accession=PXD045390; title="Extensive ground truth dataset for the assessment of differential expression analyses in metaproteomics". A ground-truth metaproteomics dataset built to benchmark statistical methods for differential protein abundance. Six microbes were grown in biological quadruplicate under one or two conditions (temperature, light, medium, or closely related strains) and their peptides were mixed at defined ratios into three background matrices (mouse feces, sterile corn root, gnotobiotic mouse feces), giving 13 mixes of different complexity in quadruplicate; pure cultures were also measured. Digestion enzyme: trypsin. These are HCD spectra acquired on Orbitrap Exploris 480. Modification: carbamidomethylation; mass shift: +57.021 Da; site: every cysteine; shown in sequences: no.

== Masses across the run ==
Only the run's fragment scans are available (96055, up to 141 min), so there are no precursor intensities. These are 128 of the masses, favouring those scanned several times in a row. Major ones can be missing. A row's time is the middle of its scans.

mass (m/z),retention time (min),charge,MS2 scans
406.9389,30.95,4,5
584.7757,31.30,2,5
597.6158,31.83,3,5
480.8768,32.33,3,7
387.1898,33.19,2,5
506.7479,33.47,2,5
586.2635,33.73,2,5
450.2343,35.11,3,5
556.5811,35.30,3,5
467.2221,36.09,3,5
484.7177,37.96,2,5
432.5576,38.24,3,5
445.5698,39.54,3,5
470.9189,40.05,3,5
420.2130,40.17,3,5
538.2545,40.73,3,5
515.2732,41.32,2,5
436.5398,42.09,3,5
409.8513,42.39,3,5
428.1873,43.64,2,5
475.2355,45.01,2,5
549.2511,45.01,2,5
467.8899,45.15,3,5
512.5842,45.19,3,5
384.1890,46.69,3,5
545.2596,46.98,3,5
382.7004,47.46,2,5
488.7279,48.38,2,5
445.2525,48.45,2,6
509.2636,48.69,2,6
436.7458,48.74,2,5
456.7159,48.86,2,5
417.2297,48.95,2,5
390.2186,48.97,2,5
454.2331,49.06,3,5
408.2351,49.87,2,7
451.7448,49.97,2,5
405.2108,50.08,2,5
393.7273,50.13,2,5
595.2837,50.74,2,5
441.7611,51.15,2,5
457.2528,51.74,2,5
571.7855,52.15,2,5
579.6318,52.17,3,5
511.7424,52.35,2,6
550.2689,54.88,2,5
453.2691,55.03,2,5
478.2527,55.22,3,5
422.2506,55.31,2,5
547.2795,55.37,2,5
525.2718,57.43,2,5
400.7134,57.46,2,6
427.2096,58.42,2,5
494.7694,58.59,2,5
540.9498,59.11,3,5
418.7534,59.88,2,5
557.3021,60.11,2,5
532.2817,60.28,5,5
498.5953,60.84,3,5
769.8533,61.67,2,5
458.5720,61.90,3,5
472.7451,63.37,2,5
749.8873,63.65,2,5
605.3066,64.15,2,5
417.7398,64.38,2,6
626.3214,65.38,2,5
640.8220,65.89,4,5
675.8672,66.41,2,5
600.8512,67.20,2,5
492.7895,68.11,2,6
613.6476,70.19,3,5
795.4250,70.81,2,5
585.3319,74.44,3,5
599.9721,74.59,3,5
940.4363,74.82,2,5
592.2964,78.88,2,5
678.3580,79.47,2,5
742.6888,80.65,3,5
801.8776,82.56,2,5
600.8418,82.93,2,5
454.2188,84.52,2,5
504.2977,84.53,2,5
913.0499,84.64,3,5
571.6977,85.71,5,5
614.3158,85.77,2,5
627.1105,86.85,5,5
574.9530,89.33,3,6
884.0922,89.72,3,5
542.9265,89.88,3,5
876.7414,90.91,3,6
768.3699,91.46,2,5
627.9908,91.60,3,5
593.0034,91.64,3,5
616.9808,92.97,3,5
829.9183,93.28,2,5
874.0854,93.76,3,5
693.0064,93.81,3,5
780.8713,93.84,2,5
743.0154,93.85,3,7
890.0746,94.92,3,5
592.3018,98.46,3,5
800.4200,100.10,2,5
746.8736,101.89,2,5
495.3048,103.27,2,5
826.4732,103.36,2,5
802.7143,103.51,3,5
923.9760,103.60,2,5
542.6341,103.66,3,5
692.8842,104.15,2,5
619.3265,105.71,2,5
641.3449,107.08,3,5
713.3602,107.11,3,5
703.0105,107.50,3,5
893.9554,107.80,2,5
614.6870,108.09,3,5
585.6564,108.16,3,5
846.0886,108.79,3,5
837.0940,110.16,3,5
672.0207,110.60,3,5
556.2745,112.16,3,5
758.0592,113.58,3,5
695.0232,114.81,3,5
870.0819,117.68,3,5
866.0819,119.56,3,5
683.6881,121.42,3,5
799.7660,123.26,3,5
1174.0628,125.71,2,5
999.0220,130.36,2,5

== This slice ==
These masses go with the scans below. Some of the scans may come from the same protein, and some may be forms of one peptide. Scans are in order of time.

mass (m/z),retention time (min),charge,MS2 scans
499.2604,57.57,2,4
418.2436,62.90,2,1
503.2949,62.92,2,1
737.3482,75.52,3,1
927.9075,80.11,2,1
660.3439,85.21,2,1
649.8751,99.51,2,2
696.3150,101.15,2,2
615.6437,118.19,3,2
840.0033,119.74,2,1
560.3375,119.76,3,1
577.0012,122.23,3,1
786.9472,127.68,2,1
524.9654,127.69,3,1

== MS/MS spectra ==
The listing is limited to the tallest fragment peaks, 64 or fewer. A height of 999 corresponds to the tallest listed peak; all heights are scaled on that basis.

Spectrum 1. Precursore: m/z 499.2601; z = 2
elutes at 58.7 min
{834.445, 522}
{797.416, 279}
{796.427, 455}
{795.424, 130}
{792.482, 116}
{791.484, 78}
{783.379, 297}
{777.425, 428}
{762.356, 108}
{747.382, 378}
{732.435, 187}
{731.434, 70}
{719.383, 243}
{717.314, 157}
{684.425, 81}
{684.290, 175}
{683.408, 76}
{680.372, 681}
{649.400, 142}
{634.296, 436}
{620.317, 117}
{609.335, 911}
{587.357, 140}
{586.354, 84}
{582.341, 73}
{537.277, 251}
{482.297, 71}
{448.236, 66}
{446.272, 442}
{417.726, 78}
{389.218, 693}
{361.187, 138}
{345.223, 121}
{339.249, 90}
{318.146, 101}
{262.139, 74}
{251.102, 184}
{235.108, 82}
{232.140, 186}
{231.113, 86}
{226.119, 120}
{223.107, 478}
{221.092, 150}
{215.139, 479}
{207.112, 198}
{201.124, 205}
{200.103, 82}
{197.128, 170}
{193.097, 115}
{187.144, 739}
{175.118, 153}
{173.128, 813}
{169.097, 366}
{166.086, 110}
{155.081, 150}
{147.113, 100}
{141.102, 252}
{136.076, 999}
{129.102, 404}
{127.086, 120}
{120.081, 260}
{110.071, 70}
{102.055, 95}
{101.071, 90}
Matched peaks: y1 = 175.118, y2 = 232.140, y3 = 345.223, y4 = 446.272, y5 = 609.335, y6 = 680.372, y7 = 777.425, y7++ = 389.218, y8 = 834.445, y8++ = 417.726, b2 = 221.092, b3 = 318.146, a2 = 193.097, int(GPA) = 226.119, immonium Y = 136.076
Peptide matches:
1) YGPAYTIGR (confidence 0.99)
From: Solute-binding component of ABC transporter (RL2013, Q1MHQ5, Rhizobium johnstonii)

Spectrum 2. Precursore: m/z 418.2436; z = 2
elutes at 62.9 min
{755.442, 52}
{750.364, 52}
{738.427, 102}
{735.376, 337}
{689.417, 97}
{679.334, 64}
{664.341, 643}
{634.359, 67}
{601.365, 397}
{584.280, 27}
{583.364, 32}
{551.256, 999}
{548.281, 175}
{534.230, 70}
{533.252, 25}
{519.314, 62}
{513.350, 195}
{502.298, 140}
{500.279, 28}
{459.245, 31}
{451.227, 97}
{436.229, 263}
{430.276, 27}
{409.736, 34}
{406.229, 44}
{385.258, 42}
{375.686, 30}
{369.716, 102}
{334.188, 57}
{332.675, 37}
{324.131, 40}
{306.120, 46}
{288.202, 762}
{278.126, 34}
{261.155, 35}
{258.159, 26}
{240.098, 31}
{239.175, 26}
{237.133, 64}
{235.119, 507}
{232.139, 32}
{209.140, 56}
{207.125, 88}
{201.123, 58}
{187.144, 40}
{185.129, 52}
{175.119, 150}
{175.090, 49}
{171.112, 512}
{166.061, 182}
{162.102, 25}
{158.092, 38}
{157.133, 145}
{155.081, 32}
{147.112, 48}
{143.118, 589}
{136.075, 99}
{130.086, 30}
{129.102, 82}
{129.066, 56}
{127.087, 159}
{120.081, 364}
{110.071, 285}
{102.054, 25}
Matched peaks: y1 = 175.119, y2 = 288.202, y4 = 502.298, y5 = 601.365, y6 = 738.427, y6++ = 369.716, b2 = 235.119, b3 = 334.188, b5 = 548.281, y1-NH3 = 158.092, a2 = 207.125, int(HVVD) = 451.227, immonium H = 110.071
Peptide matches:
1) PHVVDIR (confidence 0.95)
From: Omega-amino acid:pyruvate transaminase (opaA, Q1M444, Rhizobium johnstonii)

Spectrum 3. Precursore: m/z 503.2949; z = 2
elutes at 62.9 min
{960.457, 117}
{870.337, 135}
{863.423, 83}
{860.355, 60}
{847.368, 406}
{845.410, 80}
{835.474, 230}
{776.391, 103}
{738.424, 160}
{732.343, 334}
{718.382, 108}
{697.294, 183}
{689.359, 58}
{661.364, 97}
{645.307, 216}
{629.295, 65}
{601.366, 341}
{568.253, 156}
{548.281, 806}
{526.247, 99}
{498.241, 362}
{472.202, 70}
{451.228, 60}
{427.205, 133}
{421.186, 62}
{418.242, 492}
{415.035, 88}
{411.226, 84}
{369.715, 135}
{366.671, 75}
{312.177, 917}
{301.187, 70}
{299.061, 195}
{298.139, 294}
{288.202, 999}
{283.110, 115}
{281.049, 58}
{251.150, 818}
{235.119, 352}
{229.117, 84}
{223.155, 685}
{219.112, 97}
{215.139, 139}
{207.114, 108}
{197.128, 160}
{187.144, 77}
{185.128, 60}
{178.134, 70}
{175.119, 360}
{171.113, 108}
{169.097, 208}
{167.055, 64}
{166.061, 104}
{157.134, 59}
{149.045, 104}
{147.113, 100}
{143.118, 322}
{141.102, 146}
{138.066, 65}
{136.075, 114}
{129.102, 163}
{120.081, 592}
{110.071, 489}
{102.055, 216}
Relative to scan 2, the neutral mass is about 170.10 Da heavier. Recurring here: scan 2's y1, y2, y5, y6 and y6++. Shifted by that mass: scan 2's b5 to 718.382 (b7 here).
Matched peaks: y1 = 175.119, y2 = 288.202, y5 = 601.366, y5++ = 301.187, y6 = 738.424, y6++ = 369.715, y7 = 835.474, y7++ = 418.242, b2 = 171.113, b7 = 718.382, a2 = 143.118, int(HVVD) = 451.228, immonium H = 110.071
Peptide matches:
1) GLPHVVDIR (confidence 0.98)
From: Omega-amino acid:pyruvate transaminase (opaA, Q1M444, Rhizobium johnstonii)
Probably mixed in: HLPAEIDSFADHR [z=3] - b2 = 251.150, y2 = 312.177, y3 = 427.205, y4 = 498.241, b5 = 548.281, y5 = 645.307, b6 = 661.364, y6 = 732.343, b7 = 776.391, y7 = 847.368, b8 = 863.423, y8 = 960.457

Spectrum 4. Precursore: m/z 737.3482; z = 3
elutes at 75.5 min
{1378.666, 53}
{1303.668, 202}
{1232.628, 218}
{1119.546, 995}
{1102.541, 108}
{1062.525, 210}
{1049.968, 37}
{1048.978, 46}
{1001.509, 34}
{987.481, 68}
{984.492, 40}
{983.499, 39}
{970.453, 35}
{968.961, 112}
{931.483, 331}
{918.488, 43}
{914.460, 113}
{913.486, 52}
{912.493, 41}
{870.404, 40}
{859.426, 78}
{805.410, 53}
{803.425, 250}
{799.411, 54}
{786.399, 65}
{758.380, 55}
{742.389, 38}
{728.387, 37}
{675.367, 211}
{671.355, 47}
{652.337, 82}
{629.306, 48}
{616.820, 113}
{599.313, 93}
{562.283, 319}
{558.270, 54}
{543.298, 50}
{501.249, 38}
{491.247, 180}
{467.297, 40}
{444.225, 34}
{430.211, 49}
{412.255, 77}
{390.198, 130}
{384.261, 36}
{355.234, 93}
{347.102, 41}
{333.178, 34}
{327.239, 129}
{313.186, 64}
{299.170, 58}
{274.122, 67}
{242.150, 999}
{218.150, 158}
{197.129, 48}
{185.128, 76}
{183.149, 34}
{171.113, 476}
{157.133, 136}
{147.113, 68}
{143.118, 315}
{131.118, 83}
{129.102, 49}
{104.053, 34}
Matched peaks: y1 = 147.113, y9 = 1001.509, y12 = 1378.666, y17++ = 968.961, y18++ = 1048.978, b2 = 274.122, y1-H2O = 129.102, y9-H2O = 983.499, y9-NH3 = 984.492
Peptide matches:
1) ICGCEIVFETGNNADRLNK (confidence 0.90)
From: Solute-binding component of ABC transporter (RL2013, Q1MHQ5, Rhizobium johnstonii)
Probably mixed in: AVALGMQQIATGDAK [z=2] - b2 = 171.113, y2 = 218.150, b3 = 242.150, y3 = 333.178, b4 = 355.234, y4 = 390.198, b5 = 412.255, y5 = 491.247, b6 = 543.298, y6 = 562.283, b7 = 671.355, y7 = 675.367, b8 = 799.411, y8 = 803.425, b9 = 912.493, y9 = 931.483, y10 = 1062.525, y11 = 1119.546, y12 = 1232.628, y13 = 1303.668

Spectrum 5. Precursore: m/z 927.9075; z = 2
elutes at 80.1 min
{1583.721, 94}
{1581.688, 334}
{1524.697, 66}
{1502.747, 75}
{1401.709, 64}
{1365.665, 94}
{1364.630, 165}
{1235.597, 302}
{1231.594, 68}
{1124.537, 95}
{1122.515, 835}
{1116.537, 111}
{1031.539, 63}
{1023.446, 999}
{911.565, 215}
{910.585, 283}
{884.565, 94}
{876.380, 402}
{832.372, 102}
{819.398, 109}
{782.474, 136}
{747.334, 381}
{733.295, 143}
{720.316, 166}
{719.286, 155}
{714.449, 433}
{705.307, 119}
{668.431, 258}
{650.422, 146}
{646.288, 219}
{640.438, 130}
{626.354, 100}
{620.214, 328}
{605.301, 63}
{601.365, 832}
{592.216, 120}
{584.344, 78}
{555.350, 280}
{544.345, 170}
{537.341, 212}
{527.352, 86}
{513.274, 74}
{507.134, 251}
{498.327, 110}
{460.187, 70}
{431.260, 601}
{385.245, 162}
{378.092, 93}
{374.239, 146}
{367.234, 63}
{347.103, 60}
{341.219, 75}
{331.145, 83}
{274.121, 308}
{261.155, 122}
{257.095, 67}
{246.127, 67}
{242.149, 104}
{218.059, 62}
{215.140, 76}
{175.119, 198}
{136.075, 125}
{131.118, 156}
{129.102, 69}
Against scan 4, this peptide measures about 355.22 Da lighter. Recurring here: that scan's b2. Moved by the same mass: scan 4's y9 to 646.288 (y6 here), y12 to 1023.446 (y9 here).
Matched peaks: y1 = 175.119, y6 = 646.288, y7 = 747.334, y8 = 876.380, y9 = 1023.446, y10 = 1122.515, y11 = 1235.597, y12 = 1364.630, y14 = 1581.688, b2 = 274.121, b3 = 331.145, b5 = 620.214, b6 = 733.295, b7 = 832.372, a2 = 246.127, a5 = 592.216, a6 = 705.307, int(CG) = 218.059, int(GCE) = 347.103, int(CGC) = 378.092, int(GCEI) = 460.187, int(CGCE) = 507.134
Peptide matches:
1) ICGCEIVFETGNNADR (confidence 0.99)
From: Solute-binding component of ABC transporter (RL2013, Q1MHQ5, Rhizobium johnstonii)

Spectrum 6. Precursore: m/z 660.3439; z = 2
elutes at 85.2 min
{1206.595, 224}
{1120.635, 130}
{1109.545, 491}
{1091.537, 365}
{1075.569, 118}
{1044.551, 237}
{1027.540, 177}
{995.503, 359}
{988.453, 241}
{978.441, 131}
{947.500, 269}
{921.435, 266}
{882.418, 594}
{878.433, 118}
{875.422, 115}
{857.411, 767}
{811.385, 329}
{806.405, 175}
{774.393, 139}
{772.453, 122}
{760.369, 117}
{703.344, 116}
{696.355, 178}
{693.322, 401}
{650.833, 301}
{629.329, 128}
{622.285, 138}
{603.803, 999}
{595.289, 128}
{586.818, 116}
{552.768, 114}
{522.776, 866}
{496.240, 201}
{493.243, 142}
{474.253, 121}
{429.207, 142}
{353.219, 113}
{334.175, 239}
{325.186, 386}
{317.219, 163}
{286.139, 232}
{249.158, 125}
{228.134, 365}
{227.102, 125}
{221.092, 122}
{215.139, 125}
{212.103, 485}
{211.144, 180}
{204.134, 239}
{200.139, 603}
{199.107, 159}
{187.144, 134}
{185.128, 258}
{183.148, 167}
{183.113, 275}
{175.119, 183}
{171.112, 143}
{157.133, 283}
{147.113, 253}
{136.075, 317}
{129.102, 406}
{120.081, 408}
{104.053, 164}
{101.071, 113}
Matched peaks: y1 = 147.113, y2 = 204.134, y3 = 317.219, y6 = 696.355, y7 = 811.385, y8 = 882.418, y9 = 995.503, y10 = 1109.545, y11 = 1206.595, y11++ = 603.803, b2 = 211.144, b3 = 325.186, y1-H2O = 129.102, y10-H2O = 1091.537, y11-NH3++ = 595.289, a2 = 183.148, immonium Y = 136.075
Peptide matches:
1) IPNLADSYELGK (confidence 0.99)
From: Solute-binding component of ABC transporter (RL2013, Q1MHQ5, Rhizobium johnstonii)

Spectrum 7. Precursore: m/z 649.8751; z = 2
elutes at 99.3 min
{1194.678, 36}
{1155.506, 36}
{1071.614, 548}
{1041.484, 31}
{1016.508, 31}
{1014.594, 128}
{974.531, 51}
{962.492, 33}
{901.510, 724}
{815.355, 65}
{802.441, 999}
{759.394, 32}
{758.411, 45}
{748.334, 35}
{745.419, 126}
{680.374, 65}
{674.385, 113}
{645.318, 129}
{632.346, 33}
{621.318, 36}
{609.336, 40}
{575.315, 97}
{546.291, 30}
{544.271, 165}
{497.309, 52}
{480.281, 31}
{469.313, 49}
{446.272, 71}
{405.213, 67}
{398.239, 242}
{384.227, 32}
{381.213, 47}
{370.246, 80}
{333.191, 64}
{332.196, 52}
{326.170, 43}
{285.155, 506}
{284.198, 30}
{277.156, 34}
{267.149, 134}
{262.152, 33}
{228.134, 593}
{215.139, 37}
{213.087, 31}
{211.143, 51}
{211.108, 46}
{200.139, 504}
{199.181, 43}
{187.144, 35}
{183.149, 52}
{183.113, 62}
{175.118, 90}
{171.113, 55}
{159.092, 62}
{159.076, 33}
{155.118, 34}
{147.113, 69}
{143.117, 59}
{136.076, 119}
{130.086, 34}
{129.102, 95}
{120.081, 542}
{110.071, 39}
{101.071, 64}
Matched peaks: y1 = 175.118, y2 = 262.152, y3 = 333.191, y4 = 446.272, y5 = 575.315, y6 = 674.385, y7 = 745.419, y8 = 802.441, y9 = 901.510, y10 = 1014.594, y11 = 1071.614, b2 = 228.134, b3 = 285.155, b4 = 398.239, b5 = 497.309, b2-NH3 = 211.108, b4-NH3 = 381.213, b5-NH3 = 480.281, a2 = 200.139, a4 = 370.246, a5 = 469.313, int(LG-CO) = 143.117, int(AS) = 159.076, int(LG) = 171.113, int(LGL) = 284.198
Peptide matches:
1) NLGLVGAVELASR (confidence 0.99)
From: Omega-amino acid:pyruvate transaminase (opaA, Q1M444, Rhizobium johnstonii)

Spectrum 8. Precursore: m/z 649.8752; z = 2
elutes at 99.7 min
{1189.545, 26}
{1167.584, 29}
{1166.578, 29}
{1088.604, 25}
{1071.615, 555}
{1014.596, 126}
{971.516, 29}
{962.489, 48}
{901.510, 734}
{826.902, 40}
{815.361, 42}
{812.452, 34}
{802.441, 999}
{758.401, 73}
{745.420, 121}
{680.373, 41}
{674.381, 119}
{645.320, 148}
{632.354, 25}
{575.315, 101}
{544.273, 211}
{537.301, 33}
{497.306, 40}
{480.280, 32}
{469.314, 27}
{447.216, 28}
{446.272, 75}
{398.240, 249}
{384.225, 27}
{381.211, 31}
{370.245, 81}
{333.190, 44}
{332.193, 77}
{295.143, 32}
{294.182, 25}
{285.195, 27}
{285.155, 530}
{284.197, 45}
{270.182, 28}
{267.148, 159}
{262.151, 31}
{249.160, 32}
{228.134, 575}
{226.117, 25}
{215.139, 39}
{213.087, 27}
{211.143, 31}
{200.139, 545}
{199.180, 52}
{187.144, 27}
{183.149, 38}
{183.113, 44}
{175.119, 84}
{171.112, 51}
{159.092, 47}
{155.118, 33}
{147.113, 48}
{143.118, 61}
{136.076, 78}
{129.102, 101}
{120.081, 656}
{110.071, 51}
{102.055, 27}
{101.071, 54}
Same precursor as scan 7 and at about the same time. The peaks in common include scan 7's y4, y5, y6, y7, y8, y9, y10 and y11.
Matched peaks: y1 = 175.119, y2 = 262.151, y3 = 333.190, y4 = 446.272, y5 = 575.315, y6 = 674.381, y7 = 745.420, y8 = 802.441, y9 = 901.510, y10 = 1014.596, y11 = 1071.615, b2 = 228.134, b3 = 285.155, b4 = 398.240, b5 = 497.306, b3-H2O = 267.148, b4-NH3 = 381.211, b5-NH3 = 480.280, b6-NH3 = 537.301, a2 = 200.139, a4 = 370.245, a5 = 469.314, int(LG-CO) = 143.118, int(LG) = 171.112, int(GLV) = 270.182, int(LGL) = 284.197, immonium E = 102.055
Peptide matches:
1) NLGLVGAVELASR (confidence 0.99)
From: Omega-amino acid:pyruvate transaminase (opaA, Q1M444, Rhizobium johnstonii)

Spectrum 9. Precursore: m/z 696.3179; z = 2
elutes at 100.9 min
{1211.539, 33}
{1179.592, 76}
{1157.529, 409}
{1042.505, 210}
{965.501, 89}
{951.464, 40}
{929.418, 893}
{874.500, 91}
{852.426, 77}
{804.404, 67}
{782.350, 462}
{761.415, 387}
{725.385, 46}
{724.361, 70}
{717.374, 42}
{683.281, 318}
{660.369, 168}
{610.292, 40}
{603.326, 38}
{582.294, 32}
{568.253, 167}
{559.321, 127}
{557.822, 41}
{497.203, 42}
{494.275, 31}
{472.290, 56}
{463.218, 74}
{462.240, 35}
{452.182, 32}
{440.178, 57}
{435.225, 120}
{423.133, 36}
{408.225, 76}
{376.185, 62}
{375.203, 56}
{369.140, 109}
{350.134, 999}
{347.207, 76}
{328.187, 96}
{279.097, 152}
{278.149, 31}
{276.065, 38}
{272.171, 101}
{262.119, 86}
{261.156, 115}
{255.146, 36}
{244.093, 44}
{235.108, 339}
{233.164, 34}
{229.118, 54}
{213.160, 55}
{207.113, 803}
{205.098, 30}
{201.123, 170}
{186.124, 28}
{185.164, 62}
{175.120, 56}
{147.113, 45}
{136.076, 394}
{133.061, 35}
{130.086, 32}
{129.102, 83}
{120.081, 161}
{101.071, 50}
Matched peaks: y1 = 147.113, y2 = 261.156, y3 = 408.225, y4 = 568.253, y5 = 683.281, y6 = 782.350, y7 = 929.418, y8 = 1042.505, y9 = 1157.529, b2 = 235.108, b3 = 350.134, b4 = 463.218, b5 = 610.292, y1-H2O = 129.102, y1-NH3 = 130.086, a2 = 207.113, a4 = 435.225, a5 = 582.294, int(DI-CO) = 201.123, int(DI) = 229.118, int(DC) = 276.065, int(YD) = 279.097, int(DIF) = 376.185, int(DCF) = 423.133, immonium F = 120.081, immonium Y = 136.076
Peptide matches:
1) AYDIFVDCFNK (confidence 0.99)
From: Omega-amino acid:pyruvate transaminase (opaA, Q1M444, Rhizobium johnstonii)
Probably mixed in: FGGLFSSSGQDQITTSSIPR [z=3] - y1 = 175.120, b2 = 205.098, b3 = 262.119, y2 = 272.171, b4 = 375.203, y4 = 472.290, y5 = 559.321, y6 = 660.369, y7 = 761.415, y8 = 874.500, b12 = 1211.539

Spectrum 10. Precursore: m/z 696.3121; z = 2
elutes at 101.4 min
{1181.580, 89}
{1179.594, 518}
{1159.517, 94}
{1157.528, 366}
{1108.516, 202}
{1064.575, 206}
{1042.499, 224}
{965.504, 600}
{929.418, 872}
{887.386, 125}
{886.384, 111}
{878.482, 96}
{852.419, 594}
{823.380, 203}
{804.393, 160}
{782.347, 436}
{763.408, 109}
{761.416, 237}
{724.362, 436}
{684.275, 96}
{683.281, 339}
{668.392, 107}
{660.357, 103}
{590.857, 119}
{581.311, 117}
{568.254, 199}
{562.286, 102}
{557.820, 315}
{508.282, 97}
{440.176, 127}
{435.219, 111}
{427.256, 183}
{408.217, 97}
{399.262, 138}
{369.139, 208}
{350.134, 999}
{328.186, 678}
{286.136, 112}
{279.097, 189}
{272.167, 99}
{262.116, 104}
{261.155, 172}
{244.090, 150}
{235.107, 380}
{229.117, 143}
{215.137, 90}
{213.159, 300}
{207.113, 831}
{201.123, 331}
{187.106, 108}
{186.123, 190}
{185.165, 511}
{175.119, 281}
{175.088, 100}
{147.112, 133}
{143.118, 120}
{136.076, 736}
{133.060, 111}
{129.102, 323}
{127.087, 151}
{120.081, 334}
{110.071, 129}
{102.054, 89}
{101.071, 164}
Same precursor as scan 9 and at about the same time. Recurring here: scan 9's y1, y2, y4, y5, y6, y7, y8 and y9.
Matched peaks: y1 = 147.112, y2 = 261.155, y4 = 568.254, y5 = 683.281, y6 = 782.347, y7 = 929.418, y8 = 1042.499, y9 = 1157.528, b2 = 235.107, b3 = 350.134, y1-H2O = 129.102, a2 = 207.113, immonium F = 120.081, immonium Y = 136.076
Peptide matches:
1) AYDIFVDCFNK (confidence 0.90)
From: Omega-amino acid:pyruvate transaminase (opaA, Q1M444, Rhizobium johnstonii)
Probably mixed in: VLDVLQSEGYIR [z=2] - y1 = 175.119, b2 = 213.159, b3 = 328.186, b4 = 427.256, b6 = 668.392, y6 = 724.362, y7 = 852.419, y8 = 965.504, y9 = 1064.575, y10 = 1179.594

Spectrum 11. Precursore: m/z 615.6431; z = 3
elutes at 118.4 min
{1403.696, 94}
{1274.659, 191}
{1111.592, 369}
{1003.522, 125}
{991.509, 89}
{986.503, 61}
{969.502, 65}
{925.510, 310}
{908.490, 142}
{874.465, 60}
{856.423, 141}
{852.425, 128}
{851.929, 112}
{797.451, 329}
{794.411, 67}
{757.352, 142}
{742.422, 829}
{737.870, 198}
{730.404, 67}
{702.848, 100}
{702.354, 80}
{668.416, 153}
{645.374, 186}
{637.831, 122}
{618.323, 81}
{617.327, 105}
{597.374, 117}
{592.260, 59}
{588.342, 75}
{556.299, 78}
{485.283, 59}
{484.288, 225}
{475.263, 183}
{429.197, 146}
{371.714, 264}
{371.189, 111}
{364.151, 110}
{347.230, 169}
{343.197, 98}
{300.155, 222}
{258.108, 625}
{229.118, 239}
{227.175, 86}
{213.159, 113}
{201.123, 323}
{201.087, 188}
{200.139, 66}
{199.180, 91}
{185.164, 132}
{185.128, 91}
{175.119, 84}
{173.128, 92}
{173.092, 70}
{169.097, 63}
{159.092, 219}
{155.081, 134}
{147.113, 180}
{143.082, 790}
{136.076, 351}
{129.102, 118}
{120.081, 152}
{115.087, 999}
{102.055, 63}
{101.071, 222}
Matched peaks: y1 = 147.113, y3 = 347.230, y4 = 484.288, y5 = 597.374, y6 = 668.416, y7 = 797.451, y8 = 925.510, y9 = 1111.592, y9++ = 556.299, y10 = 1274.659, y10++ = 637.831, y11 = 1403.696, y11++ = 702.354, y12++ = 737.870, y13++ = 794.411, y14++ = 851.929, b2 = 143.082, b3 = 258.108, b4 = 371.189, y1-H2O = 129.102, y8-NH3 = 908.490, a2 = 115.087, a4 = 343.197, int(AE-CO) = 173.092, int(SL-CO) = 173.128, int(LA) = 185.128, int(AE) = 201.087, int(SL) = 201.123, int(DL) = 229.118, int(ADL) = 300.155, int(AEY) = 364.151, int(DLAE) = 429.197, immonium Q = 101.071, immonium E = 102.055, immonium Y = 136.076, immonium W = 159.092, y14++ isotope = 852.425
Peptide matches:
1) AADLAEYWQEALHSLK (confidence 0.99)
From: Omega-amino acid:pyruvate transaminase (opaA, Q1M444, Rhizobium johnstonii)
Probably mixed in: LLDQFLGSQVPGLGGSVR [z=3] - y1 = 175.119, b2 = 227.175, y5 = 475.263, b5 = 617.327, y8 = 742.422, b8 = 874.465

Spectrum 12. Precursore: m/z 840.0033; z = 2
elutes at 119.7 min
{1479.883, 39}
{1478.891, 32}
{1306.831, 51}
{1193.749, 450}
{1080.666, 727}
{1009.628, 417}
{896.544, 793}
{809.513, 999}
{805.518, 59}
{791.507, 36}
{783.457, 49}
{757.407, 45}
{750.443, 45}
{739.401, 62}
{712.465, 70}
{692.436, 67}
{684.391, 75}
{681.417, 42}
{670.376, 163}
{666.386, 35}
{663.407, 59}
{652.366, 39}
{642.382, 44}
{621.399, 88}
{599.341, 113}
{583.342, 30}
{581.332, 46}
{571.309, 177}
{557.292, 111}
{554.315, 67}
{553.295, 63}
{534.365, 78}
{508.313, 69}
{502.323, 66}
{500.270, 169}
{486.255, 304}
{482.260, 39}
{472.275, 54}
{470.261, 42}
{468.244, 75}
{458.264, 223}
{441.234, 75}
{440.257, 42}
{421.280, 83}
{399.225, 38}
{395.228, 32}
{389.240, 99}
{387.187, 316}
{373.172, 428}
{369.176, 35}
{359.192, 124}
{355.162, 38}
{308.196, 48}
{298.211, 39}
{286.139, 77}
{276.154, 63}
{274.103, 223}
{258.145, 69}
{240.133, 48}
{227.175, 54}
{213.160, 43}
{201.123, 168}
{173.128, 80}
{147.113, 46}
Matched peaks: y1 = 147.113, y2 = 276.154, y3 = 389.240, y4 = 502.323, y6 = 712.465, y7 = 809.513, y8 = 896.544, y9 = 1009.628, y10 = 1080.666, y11 = 1193.749, y12 = 1306.831, y14 = 1478.891, b2 = 201.123, b3 = 258.145, b4 = 373.172, b5 = 486.255, b6 = 599.341, b7 = 670.376, b8 = 783.457, y7-H2O = 791.507, b3-H2O = 240.133, b4-H2O = 355.162, b5-H2O = 468.244, b6-H2O = 581.332, b7-H2O = 652.366, a2 = 173.128, a5 = 458.264, a7 = 642.382, int(II) = 227.175, int(TGD) = 274.103, int(GDI) = 286.139, int(IIA) = 298.211, int(PPL) = 308.196, int(TGDI) = 387.187, int(LSPP) = 395.228, int(GDII) = 399.225, int(PPLI) = 421.280, int(PPLII) = 534.365, int(PPLIIE) = 663.407, y14 isotope = 1479.883
Peptide matches:
1) VTGDIIALSPPLIIEK (confidence 0.99)
From: Omega-amino acid:pyruvate transaminase (opaA, Q1M444, Rhizobium johnstonii)

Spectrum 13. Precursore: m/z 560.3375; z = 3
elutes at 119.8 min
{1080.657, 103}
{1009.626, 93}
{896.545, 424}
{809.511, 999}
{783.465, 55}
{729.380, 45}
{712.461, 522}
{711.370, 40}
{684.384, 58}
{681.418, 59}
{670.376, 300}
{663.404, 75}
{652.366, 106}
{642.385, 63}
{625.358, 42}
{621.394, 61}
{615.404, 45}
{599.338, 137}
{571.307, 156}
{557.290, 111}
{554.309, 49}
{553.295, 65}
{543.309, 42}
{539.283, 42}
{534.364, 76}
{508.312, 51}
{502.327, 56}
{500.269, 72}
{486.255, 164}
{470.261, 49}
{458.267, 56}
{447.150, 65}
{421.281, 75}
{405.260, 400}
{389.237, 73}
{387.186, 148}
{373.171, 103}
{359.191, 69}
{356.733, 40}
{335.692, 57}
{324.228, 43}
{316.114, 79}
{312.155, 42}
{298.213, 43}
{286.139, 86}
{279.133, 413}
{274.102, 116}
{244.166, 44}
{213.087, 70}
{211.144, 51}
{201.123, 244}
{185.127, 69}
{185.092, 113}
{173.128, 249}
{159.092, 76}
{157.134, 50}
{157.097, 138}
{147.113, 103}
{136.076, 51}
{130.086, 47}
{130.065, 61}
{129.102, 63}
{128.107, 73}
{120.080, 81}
The same neutral mass as scan 12, in a different charge state and at about the same time. Recurring here: scan 12's y1, y3, y4, y6, y7, y8, y9 and y10.
Matched peaks: y1 = 147.113, y3 = 389.237, y4 = 502.327, y5 = 615.404, y6 = 712.461, y6++ = 356.733, y7 = 809.511, y7++ = 405.260, y8 = 896.545, y9 = 1009.626, y10 = 1080.657, b2 = 201.123, b4 = 373.171, b5 = 486.255, b6 = 599.338, b7 = 670.376, b8 = 783.465, y1-H2O = 129.102, y1-NH3 = 130.086, b7-H2O = 652.366, a2 = 173.128, a7 = 642.385, int(SP-CO) = 157.097, int(IA-CO) = 157.134, int(SP) = 185.092, int(IA) = 185.127, int(PL) = 211.144, int(TGD) = 274.102, int(GDI) = 286.139, int(IIA) = 298.213, int(PLI) = 324.228, int(TGDI) = 387.186, int(PPLI) = 421.281, int(PPLII) = 534.364, int(PPLIIE) = 663.404
Peptide matches:
1) VTGDIIALSPPLIIEK (confidence 0.99)
From: Omega-amino acid:pyruvate transaminase (opaA, Q1M444, Rhizobium johnstonii)

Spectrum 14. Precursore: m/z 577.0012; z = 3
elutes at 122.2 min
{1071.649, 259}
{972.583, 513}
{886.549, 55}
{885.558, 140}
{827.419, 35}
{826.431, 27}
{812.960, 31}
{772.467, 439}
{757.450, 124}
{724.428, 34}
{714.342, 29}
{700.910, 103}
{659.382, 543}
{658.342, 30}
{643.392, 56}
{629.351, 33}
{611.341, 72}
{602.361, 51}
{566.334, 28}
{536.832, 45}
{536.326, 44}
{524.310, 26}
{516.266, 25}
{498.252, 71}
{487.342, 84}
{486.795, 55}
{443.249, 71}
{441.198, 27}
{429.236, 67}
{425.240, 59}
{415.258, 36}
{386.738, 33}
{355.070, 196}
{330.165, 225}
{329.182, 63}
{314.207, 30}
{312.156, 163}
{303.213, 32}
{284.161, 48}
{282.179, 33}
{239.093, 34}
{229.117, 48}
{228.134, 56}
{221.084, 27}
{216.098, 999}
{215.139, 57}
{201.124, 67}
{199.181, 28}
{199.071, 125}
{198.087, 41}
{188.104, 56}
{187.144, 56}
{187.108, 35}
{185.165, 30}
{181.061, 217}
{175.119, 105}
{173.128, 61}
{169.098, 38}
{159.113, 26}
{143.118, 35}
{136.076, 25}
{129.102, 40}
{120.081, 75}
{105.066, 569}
Matched peaks: y1 = 175.119, y2 = 303.213, y5 = 602.361, y6 = 659.382, y7 = 772.467, y7++ = 386.738, y8 = 885.558, y9 = 972.583, y9++ = 486.795, y10 = 1071.649, y10++ = 536.326, y12++ = 643.392, y13++ = 700.910, y14++ = 757.450, b2 = 216.098, b3 = 329.182, b6 = 658.342, y15-NH3++ = 812.960, b2-H2O = 198.087, b2-NH3 = 199.071, b3-NH3 = 312.156, b8-H2O = 826.431, b8-NH3 = 827.419, a2 = 188.104, int(VS-CO) = 159.113, int(VS-H2O) = 169.098, int(SI-CO) = 173.128, int(VS) = 187.108, int(TI-CO) = 187.144, int(SI) = 201.124, int(TI) = 215.139, int(ID) = 229.117, int(TIV) = 314.207, int(IDT) = 330.165, int(DTIV) = 429.236, int(IDTI) = 443.249, y10++ isotope = 536.832
Peptide matches:
1) SQIDTIVSILGDALKR (confidence 0.99)
From: Omega-amino acid:pyruvate transaminase (opaA, Q1M444, Rhizobium johnstonii)

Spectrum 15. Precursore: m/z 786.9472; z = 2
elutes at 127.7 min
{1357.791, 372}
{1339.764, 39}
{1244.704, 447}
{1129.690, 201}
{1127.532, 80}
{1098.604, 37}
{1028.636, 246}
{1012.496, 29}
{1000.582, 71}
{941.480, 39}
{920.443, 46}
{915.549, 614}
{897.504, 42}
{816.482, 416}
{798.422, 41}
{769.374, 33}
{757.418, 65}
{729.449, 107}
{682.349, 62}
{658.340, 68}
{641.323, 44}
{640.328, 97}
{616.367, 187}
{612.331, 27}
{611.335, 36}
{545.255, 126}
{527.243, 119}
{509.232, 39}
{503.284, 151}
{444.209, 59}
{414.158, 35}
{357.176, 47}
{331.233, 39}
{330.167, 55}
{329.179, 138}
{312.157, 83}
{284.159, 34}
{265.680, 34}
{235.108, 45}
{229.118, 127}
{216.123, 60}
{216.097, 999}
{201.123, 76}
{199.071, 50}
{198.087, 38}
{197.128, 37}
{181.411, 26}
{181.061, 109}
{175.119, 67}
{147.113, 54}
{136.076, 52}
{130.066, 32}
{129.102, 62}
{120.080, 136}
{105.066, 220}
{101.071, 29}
Against scan 14, this peptide measures about 156.10 Da lighter. Shared peaks include scan 14's b2, b3 and b6. Moved by the same mass: that scan's y2 to 147.113 (y1 here), y6 to 503.284 (y5 here), y7 to 616.367 (y6 here), y8 to 729.449 (y7 here), y9 to 816.482 (y8 here).
Matched peaks: y1 = 147.113, y3 = 331.233, y5 = 503.284, y6 = 616.367, y7 = 729.449, y8 = 816.482, y9 = 915.549, y10 = 1028.636, y11 = 1129.690, y12 = 1244.704, y13 = 1357.791, b2 = 216.097, b3 = 329.179, b4 = 444.209, b5 = 545.255, b6 = 658.340, b7 = 757.418, y1-H2O = 129.102, b2-H2O = 198.087, b2-NH3 = 199.071, b3-NH3 = 312.157, b5-H2O = 527.243, b6-H2O = 640.328, b6-NH3 = 641.323, int(SI) = 201.123, int(ID) = 229.118, int(IDT) = 330.167, int(QID) = 357.176, immonium Q = 101.071
Peptide matches:
1) SQIDTIVSILGDALK (confidence 0.99)
From: Omega-amino acid:pyruvate transaminase (opaA, Q1M444, Rhizobium johnstonii)

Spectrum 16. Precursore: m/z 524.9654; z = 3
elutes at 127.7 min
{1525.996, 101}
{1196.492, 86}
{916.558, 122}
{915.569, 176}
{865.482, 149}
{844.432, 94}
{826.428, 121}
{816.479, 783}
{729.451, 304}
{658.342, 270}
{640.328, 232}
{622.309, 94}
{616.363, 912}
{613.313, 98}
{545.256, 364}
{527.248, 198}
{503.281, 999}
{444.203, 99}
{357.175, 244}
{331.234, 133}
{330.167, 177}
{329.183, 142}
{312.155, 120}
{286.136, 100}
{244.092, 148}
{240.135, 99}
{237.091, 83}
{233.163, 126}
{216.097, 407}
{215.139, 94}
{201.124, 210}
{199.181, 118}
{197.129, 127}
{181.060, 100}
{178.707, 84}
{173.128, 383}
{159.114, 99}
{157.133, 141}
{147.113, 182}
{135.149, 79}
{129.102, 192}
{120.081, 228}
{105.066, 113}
The same neutral mass as scan 15, at another charge and at about the same time. Recurring here: scan 15's b5, b6, y1, y3, y5, y6, y7 and y8.
Matched peaks: y1 = 147.113, y3 = 331.234, y5 = 503.281, y6 = 616.363, y7 = 729.451, y8 = 816.479, b2 = 216.097, b3 = 329.183, b4 = 444.203, b5 = 545.256, b6 = 658.342, b8 = 844.432, y1-H2O = 129.102, b3-NH3 = 312.155, b5-H2O = 527.248, b6-H2O = 640.328, b8-H2O = 826.428, int(SI-CO) = 173.128, int(TI-H2O) = 197.129, int(SI) = 201.124, int(TI) = 215.139, int(GDA) = 244.092, int(IDT) = 330.167, int(QID) = 357.175
Peptide matches:
1) SQIDTIVSILGDALK (confidence 0.99)
From: Omega-amino acid:pyruvate transaminase (opaA, Q1M444, Rhizobium johnstonii)

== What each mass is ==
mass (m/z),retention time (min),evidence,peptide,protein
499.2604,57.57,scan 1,YGPAYTIGR,Solute-binding component of ABC transporter (Q1MHQ5)
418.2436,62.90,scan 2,PHVVDIR,opaA
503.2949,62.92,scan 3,GLPHVVDIR,opaA
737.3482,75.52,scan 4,ICGCEIVFETGNNADRLNK,Solute-binding component of ABC transporter (Q1MHQ5)
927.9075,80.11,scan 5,ICGCEIVFETGNNADR,Solute-binding component of ABC transporter (Q1MHQ5)
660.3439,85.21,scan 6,IPNLADSYELGK,Solute-binding component of ABC transporter (Q1MHQ5)
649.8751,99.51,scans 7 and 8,NLGLVGAVELASR,opaA
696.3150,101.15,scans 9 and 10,AYDIFVDCFNK,opaA
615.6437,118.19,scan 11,AADLAEYWQEALHSLK,opaA
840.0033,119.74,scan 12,VTGDIIALSPPLIIEK,opaA
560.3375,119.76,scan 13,VTGDIIALSPPLIIEK,opaA
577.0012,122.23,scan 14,SQIDTIVSILGDALKR,opaA
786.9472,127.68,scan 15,SQIDTIVSILGDALK,opaA
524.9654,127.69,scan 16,SQIDTIVSILGDALK,opaA

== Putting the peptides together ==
- Scans 1, 4, 5 and 6: 4 peptides of Solute-binding component of ABC transporter (RL2013, Q1MHQ5, Rhizobium johnstonii). These scans cover residues 54-72, 108-119 and 125-133 of its 346 residues.
- Scans 2, 3, 7, 8, 9, 10, 11, 12, 13, 14, 15 and 16: 8 peptides of Omega-amino acid:pyruvate transaminase (opaA, Q1M444, Rhizobium johnstonii). These scans cover residues 350-387, 395-405 and 411-442 of its 444 residues.